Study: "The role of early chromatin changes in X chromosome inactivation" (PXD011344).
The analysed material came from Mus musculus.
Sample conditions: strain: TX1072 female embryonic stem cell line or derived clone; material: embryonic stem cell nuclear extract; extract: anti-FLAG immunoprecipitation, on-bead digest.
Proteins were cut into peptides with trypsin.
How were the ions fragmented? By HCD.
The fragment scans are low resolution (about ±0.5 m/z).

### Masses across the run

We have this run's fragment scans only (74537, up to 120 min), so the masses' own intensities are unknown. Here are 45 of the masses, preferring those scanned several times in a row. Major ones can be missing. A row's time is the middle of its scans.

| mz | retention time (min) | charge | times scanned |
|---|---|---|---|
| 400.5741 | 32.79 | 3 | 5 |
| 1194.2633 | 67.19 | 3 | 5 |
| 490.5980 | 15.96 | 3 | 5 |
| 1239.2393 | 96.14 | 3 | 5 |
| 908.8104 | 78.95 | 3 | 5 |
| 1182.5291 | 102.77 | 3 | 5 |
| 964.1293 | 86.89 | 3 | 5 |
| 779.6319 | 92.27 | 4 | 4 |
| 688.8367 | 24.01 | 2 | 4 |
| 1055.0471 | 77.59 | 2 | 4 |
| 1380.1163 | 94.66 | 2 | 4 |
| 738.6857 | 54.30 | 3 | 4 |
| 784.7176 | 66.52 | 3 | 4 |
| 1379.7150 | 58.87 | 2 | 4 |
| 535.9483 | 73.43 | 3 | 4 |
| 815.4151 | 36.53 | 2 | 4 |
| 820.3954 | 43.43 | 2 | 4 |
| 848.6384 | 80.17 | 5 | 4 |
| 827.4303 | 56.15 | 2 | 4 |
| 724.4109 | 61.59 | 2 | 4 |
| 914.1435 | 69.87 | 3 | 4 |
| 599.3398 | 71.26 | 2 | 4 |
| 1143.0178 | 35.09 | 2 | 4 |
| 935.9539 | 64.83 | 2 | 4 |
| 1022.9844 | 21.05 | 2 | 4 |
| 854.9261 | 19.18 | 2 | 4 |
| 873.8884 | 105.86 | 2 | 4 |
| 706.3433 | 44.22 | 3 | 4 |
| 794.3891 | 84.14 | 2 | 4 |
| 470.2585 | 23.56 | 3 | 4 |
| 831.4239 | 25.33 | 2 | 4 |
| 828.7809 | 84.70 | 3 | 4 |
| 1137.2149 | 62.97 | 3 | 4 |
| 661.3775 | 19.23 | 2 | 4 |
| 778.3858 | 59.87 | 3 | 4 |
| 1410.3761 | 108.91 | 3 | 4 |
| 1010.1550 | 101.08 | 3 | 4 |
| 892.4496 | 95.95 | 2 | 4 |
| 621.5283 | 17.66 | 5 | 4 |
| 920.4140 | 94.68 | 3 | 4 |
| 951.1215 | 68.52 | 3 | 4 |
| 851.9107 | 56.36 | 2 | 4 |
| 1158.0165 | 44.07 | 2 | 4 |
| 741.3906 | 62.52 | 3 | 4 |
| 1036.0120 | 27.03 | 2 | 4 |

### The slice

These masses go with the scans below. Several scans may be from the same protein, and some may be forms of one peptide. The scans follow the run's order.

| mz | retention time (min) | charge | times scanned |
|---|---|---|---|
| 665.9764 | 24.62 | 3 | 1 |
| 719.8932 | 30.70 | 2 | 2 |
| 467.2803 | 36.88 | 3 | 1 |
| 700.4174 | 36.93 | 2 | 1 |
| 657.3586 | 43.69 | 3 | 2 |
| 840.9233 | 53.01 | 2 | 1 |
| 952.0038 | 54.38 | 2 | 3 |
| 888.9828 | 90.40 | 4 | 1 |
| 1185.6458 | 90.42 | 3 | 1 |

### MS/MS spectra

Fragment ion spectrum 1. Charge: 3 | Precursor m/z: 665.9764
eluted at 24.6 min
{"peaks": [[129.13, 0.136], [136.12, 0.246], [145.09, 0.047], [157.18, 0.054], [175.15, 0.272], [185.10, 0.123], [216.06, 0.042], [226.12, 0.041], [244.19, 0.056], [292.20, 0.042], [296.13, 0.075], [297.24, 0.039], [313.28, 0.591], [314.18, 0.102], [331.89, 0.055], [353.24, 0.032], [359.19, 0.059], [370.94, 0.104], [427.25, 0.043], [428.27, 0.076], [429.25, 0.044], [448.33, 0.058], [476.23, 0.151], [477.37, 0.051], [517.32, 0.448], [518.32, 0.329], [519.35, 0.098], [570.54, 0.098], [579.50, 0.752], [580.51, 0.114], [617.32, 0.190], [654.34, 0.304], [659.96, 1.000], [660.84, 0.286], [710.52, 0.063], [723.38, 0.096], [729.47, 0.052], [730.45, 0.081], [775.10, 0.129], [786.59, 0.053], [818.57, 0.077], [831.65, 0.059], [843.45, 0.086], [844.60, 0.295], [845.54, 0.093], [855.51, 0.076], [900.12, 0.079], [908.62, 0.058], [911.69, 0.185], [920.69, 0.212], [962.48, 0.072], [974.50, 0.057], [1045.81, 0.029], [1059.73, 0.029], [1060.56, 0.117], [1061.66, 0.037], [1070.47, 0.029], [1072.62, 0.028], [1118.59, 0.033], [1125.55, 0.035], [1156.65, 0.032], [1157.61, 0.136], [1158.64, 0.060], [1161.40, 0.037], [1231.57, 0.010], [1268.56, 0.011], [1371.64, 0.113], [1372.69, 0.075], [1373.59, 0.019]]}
Annotation:
175.15,y1 +R
370.94,y5^2
710.52,y11^2
775.10,y12^2 +E
292.20,b2 +YQ
448.33,b3 +R
818.57,b6 +EIQ
962.48,b8 +GS
1125.55,b9 +Y
1371.64,b11 +MD
911.69,b14^2 +MYR
476.23,y3-H2O
723.38,y5-NH3
313.28,y2-H2O or y4^2
517.32,y12^3 or y7^2
659.96,precursor-H2O^3
136.12,Imm-Y
477.37,y3-H2O isotope
1372.69,b11 isotope
Proposed peptide: YQREIQGSYMDMYRR (almost certain, 99%)

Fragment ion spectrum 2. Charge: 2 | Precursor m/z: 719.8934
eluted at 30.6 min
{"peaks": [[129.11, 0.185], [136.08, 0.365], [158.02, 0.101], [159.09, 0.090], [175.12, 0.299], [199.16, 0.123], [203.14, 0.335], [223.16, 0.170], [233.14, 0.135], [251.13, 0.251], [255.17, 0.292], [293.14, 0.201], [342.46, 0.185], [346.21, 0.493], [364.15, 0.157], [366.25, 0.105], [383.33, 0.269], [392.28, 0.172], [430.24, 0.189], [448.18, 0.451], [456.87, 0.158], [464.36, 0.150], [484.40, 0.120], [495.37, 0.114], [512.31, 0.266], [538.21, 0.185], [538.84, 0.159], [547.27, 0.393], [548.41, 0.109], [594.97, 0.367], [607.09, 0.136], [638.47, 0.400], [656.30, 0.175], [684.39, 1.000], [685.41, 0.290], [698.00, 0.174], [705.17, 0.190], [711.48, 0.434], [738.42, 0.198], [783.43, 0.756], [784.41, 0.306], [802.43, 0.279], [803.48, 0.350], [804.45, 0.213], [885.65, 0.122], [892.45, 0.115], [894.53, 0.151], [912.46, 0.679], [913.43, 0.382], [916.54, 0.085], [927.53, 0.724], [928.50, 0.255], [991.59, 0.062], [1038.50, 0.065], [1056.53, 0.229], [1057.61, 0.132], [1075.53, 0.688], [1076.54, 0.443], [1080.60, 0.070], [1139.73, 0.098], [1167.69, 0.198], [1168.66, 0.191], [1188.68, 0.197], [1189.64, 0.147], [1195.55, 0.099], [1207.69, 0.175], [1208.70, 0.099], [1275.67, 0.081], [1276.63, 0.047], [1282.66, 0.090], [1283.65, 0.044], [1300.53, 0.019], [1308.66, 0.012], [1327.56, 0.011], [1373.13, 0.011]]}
Annotation:
175.12,y1 +R
927.53,y8
464.36,y8^2
1056.53,y9 +E
607.09,y10^2 +R
383.33,b3 +LLR
512.31,b4 +E
894.53,b8
1080.60,b9 +W
1167.69,b10 +S
158.02,y1-NH3
255.17,y2-NH3
1038.50,y9-H2O
1195.55,y10-NH3
1308.66,y11-NH3
366.25,b3-NH3
495.37,b4-NH3
199.16,a2
484.40,a4
928.50,y8 isotope
1057.61,y9 isotope
Proposed peptide: LLREPPTSWSPR (almost certain, 99%)

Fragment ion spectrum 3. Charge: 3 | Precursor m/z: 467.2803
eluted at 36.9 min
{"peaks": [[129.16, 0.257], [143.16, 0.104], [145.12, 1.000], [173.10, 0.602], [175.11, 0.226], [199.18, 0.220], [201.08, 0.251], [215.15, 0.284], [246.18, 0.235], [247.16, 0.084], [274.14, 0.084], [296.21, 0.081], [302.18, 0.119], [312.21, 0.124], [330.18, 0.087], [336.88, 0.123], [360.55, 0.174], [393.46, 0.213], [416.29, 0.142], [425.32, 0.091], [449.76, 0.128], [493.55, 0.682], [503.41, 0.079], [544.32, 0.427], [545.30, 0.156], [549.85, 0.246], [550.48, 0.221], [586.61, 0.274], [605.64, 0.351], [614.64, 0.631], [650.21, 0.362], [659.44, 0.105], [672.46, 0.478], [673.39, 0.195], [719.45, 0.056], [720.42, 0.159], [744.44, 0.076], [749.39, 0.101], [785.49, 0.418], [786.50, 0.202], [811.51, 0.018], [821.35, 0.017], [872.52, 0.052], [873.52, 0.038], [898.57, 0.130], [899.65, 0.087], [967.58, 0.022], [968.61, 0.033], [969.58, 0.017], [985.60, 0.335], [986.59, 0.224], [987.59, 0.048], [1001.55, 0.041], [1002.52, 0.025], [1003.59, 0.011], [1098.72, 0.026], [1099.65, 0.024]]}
Annotation:
175.11,y1 +R
416.29,y3 +QL
544.32,y4 +Q
672.46,y5 +K
336.88,y5^2
785.49,y6 +L
393.46,y6^2
898.57,y7 +L
449.76,y7^2
985.60,y8 +S
493.55,y8^2
1098.72,y9 +I
549.85,y9^2
614.64,y10^2 +E
650.21,y11^2 +A
173.10,b2 +TA
302.18,b3 +E
968.61,y8-NH3
145.12,a2
274.14,a3
545.30,y4 isotope
673.39,y5 isotope
786.50,y6 isotope
899.65,y7 isotope
969.58,y8-NH3 isotope
986.59,y8 isotope
Proposed peptide: TAEISLLKQQLR (almost certain, 99%)

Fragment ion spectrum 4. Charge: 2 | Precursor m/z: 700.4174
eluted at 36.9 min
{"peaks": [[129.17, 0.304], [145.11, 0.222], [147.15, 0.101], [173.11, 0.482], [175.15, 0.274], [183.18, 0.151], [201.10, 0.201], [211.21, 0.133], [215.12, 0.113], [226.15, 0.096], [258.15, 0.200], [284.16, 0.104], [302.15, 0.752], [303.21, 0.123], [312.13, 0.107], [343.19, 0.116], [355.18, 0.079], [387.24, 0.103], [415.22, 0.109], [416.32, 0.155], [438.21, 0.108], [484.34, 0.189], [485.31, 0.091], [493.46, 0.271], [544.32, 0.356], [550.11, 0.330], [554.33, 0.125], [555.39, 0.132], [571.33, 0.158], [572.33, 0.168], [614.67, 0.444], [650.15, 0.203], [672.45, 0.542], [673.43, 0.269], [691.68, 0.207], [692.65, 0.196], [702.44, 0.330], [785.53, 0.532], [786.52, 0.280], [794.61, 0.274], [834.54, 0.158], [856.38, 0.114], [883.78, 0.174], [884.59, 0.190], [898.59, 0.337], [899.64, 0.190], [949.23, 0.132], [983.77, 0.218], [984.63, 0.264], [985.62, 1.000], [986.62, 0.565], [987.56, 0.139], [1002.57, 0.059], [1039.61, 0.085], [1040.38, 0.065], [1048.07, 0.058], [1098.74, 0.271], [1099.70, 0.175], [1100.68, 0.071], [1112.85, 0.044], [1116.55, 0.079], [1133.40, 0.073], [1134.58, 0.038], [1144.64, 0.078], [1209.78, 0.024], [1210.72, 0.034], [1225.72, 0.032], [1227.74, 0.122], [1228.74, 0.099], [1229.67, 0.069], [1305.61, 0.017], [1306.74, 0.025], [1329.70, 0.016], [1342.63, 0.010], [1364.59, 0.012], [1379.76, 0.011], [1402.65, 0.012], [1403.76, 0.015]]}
The same neutral mass as scan 3, in a different charge state and at about the same time. Recurring here: scan 3's y6, y7, y8, y8^2, y9, y9^2, y10^2 and y11^2.
Annotation:
175.15,y1 +R
416.32,y3 +QL
544.32,y4 +Q
672.45,y5 +K
785.53,y6 +L
898.59,y7 +L
985.62,y8 +S
493.46,y8^2
1098.74,y9 +I
550.11,y9^2
1227.74,y10 +E
614.67,y10^2
650.15,y11^2 +A
173.11,b2 +TA
302.15,b3 +E
415.22,b4 +I
984.63,b9
1112.85,b10 +Q
1225.72,b11 +L
1209.78,y10-H2O
1210.72,y10-NH3
284.16,b3-H2O
145.11,a2
387.24,a4
484.34,b5-H2O or y8-H2O^2
691.68,precursor-H2O^2
673.43,y5 isotope
786.52,y6 isotope
899.64,y7 isotope
986.62,y8 isotope
1099.70,y9 isotope
1228.74,y10 isotope
Proposed peptide: TAEISLLKQQLR (almost certain, 99%)

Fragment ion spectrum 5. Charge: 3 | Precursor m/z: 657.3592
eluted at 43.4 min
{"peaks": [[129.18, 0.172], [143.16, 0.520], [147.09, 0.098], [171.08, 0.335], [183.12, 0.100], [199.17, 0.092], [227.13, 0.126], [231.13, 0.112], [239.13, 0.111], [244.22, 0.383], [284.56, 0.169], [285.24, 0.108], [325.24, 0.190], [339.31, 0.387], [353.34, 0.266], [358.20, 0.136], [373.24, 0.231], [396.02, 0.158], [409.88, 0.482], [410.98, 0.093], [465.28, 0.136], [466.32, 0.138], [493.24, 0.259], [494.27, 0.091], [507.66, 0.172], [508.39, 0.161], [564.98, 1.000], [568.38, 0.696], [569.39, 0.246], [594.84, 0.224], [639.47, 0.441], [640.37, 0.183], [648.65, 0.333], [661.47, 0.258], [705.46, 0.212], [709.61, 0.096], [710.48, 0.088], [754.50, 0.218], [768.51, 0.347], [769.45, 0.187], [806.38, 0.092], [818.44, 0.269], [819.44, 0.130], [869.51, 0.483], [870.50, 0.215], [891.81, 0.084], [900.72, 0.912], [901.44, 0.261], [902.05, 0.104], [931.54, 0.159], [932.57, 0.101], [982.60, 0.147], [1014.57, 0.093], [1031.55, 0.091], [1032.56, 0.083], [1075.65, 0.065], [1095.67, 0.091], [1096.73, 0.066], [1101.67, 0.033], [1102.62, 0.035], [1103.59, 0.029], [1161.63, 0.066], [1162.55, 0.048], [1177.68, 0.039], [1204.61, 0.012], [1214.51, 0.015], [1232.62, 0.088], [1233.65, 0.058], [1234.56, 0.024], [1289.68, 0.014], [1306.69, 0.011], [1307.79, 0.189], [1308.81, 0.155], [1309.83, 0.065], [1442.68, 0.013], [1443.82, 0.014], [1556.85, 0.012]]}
Annotation: no assignments
Proposed peptide: not identified

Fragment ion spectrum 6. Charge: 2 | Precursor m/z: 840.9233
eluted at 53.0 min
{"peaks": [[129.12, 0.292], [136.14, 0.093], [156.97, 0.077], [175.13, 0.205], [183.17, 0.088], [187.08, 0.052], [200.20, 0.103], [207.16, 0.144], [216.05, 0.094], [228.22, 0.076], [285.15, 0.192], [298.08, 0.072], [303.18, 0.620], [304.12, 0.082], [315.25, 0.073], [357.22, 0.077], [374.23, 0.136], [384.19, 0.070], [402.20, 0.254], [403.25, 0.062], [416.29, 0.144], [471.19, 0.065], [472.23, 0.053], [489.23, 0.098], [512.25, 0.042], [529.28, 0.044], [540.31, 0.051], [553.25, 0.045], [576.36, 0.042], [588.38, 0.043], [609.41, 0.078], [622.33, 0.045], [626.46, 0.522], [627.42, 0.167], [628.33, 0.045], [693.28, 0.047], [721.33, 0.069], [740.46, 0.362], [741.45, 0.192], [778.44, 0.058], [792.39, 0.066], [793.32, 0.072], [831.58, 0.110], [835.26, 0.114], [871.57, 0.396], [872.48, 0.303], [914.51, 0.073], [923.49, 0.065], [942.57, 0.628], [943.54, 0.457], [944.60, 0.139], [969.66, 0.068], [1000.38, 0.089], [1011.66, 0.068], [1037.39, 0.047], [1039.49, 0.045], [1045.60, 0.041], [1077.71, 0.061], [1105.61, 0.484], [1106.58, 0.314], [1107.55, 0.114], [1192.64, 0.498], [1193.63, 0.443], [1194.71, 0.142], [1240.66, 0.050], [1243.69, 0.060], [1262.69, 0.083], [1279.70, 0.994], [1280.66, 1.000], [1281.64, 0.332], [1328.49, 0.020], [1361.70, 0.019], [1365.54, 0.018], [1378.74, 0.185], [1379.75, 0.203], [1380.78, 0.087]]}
Annotation:
416.29,y3 +LQR
529.28,y4 +L
626.46,y5 +P
740.46,y6 +N
871.57,y7 +M
942.57,y8 +A
1105.61,y9 +Y
553.25,y9^2
1192.64,y10 +S
1279.70,y11 +S
402.20,b4
489.23,b5 +S
576.36,b6 +S
609.41,y5-NH3
1262.69,y11-NH3
285.15,b3-H2O
384.19,b4-H2O
471.19,b5-H2O
721.33,b7-H2O
792.39,b8-H2O
793.32,b8-NH3
923.49,b9-H2O
1037.39,b10-H2O
374.23,a4
175.13,b2 or y1
303.18,y2 or b3
1378.74,y12 or b13
136.14,Imm-Y
403.25,b4 isotope
627.42,y5 isotope
741.45,y6 isotope
943.54,y8 isotope
1106.58,y9 isotope
1193.63,y10 isotope
1280.66,y11 isotope
Proposed peptide: SSQVSSYAMNPLLQR (almost certain, 99%)

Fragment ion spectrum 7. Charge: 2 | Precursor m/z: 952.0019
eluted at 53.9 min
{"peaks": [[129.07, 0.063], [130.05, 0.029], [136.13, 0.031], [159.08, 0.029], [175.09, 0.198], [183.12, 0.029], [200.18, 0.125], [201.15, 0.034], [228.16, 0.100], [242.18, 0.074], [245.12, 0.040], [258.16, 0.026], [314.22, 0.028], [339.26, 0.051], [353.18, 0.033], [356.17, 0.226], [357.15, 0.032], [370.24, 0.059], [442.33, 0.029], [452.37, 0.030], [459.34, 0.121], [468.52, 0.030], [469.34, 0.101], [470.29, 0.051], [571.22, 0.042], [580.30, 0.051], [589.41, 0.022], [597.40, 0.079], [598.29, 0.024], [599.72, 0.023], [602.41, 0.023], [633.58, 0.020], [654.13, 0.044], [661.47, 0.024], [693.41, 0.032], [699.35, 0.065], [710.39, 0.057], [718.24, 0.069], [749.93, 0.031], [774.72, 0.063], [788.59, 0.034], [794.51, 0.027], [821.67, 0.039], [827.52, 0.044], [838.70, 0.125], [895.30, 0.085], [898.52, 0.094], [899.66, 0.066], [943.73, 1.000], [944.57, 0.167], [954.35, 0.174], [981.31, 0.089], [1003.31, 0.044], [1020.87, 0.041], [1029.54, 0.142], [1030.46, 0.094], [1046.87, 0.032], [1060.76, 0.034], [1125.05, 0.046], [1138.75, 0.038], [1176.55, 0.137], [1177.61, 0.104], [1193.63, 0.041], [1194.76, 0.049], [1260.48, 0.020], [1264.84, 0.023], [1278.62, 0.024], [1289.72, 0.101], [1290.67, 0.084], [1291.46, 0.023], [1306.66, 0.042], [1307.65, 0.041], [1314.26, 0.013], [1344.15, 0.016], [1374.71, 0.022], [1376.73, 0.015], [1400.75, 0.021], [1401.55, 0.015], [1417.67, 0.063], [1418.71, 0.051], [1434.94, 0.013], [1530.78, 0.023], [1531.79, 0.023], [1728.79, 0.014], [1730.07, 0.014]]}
Annotation:
175.09,y1 +R
459.34,y3 +QR
1193.63,y9
1306.66,y10 +L
838.70,y13^2 +QLQ
895.30,y14^2 +L
228.16,b2 +NL
356.17,b3 +Q
469.34,b4 +L
597.40,b5 +Q
710.39,b6 +L
314.22,y2-NH3
442.33,y3-NH3
699.35,y5-NH3
827.52,y6-NH3
898.52,y7-NH3
1029.54,y8-NH3
1176.55,y9-NH3
1289.72,y10-NH3
1417.67,y11-NH3
1530.78,y12-NH3
339.26,b3-NH3
452.37,b4-NH3
580.30,b5-NH3
693.41,b6-NH3
200.18,a2
357.15,b3 isotope
598.29,b5 isotope
899.66,y7-NH3 isotope
1030.46,y8-NH3 isotope
1177.61,y9-NH3 isotope
1290.67,y10-NH3 isotope
1307.65,y10 isotope
1418.71,y11-NH3 isotope
1531.79,y12-NH3 isotope
Proposed peptide: NLQLQLFMAQQEQRR (almost certain, 99%)

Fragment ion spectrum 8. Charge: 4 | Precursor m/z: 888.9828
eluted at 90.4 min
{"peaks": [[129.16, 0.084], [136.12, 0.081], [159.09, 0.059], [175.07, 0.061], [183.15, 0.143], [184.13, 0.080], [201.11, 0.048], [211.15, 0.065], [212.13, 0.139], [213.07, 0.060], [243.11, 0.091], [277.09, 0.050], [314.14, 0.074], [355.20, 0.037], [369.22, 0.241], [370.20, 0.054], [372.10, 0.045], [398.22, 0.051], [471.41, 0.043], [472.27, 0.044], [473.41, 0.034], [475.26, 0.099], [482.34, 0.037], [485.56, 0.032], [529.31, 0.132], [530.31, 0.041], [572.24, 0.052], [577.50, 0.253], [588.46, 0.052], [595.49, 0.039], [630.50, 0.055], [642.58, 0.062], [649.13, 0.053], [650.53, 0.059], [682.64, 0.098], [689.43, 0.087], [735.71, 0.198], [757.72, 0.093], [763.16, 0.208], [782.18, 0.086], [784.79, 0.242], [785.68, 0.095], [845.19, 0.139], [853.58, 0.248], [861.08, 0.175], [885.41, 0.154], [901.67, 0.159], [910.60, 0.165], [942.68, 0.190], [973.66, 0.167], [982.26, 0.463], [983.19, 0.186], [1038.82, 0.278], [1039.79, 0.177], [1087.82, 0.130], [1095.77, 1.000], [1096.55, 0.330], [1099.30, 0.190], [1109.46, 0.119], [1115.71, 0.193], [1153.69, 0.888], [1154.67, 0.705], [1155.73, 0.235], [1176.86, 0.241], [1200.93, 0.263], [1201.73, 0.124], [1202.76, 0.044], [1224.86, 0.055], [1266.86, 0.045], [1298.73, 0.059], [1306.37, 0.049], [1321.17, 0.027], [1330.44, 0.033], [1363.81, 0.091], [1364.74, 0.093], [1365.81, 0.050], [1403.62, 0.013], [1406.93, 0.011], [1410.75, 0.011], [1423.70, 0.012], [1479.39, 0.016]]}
Annotation:
175.07,y1 +R
369.22,y3 +PP
482.34,y4 +L
595.49,y5 +L
942.68,y8 +PSY
1153.69,y10 +PN
1266.86,y11 +L
1363.81,y12 +P
682.64,y12^2
885.41,y25^3
355.20,b3 +KLL
243.11,b4^2 +E
853.58,b16^2
982.26,b19^2 +ISG
1038.82,b20^2 +L
1095.77,b21^2 +N
763.16,b22^3 +P
1200.93,b23^2 +L
1306.37,b25^2 +PN
577.50,y10^2 or y5-H2O
136.12,Imm-Y
370.20,y3 isotope
1154.67,y10 isotope
1364.74,y12 isotope
Proposed peptide: KLLEGEETRFSTGGLSISGLNPLPNPSYLLPPR (almost certain, 99%)

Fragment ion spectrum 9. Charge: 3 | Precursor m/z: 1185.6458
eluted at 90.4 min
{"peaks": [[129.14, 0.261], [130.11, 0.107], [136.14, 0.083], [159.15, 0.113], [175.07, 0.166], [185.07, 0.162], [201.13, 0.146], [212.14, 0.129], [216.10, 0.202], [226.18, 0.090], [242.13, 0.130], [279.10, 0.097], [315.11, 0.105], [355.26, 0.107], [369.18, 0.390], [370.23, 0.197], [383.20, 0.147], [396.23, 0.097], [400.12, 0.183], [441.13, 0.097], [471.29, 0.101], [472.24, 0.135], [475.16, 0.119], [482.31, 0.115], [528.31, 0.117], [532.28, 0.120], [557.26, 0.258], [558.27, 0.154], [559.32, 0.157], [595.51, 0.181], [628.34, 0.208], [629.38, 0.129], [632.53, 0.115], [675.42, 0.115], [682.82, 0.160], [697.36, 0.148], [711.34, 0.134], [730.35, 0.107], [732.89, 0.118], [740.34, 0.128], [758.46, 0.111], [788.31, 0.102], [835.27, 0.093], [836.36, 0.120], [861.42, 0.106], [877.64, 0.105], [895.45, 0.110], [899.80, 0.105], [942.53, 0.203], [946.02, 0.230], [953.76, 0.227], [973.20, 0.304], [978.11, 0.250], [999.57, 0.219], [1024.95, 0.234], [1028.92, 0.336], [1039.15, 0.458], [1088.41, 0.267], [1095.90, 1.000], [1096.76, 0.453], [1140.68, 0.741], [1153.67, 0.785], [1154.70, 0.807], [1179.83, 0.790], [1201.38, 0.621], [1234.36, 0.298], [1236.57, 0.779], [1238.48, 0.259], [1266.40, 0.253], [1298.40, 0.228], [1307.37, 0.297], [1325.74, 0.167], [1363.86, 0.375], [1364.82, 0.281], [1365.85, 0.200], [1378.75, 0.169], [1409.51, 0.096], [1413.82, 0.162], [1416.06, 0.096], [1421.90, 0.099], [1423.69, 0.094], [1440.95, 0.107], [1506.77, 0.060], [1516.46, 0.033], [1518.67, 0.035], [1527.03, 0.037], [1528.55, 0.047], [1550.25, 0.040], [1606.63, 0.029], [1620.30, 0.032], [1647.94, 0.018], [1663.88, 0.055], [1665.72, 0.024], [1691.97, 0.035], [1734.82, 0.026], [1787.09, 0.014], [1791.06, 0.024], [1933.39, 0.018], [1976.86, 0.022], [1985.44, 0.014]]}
Annotation:
175.07,y1 +R
369.18,y3 +PP
185.07,y3^2
482.31,y4 +L
595.51,y5 +L
758.46,y6 +Y
942.53,y8 +PS
1153.67,y10 +PN
1363.86,y12 +PL
1647.94,y15 +GLN
1734.82,y16 +S
1506.77,y28^2
242.13,b2 +KL
355.26,b3 +L
400.12,b7^2
953.76,b18^2
1095.90,b21^2 +GLN
973.20,b19-H2O^2
1024.95,y19^2 or b29^3
136.14,Imm-Y
1364.82,y12 isotope
Proposed peptide: KLLEGEETRFSTGGLSISGLNPLPNPSYLLPPR at M+2 (almost certain, 98%)

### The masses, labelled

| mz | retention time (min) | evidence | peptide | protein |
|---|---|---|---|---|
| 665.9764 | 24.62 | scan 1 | YQREIQGSYMDMYRR | N4bp3 |
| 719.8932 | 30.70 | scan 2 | LLREPPTSWSPR | N4bp3 |
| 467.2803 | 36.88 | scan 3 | TAEISLLKQQLR | N4bp3 |
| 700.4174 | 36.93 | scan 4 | TAEISLLKQQLR | N4bp3 |
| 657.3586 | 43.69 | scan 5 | no label | - |
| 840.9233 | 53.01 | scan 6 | SSQVSSYAMNPLLQR | Ildr1 |
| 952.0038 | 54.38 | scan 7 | NLQLQLFMAQQEQRR | N4bp3 |
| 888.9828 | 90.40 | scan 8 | KLLEGEETRFSTGGLSISGLNPLPNPSYLLPPR | Ina |
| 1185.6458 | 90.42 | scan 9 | KLLEGEETRFSTGGLSISGLNPLPNPSYLLPPR at M+2 | Ina |

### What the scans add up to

- Scans 1, 2, 3, 4 and 7: 4 peptides of NEDD4-binding protein 3 (N4bp3, Q8C7U1). These scans cover residues 311-325, 367-378, 496-510 and 520-531 of its 537 residues.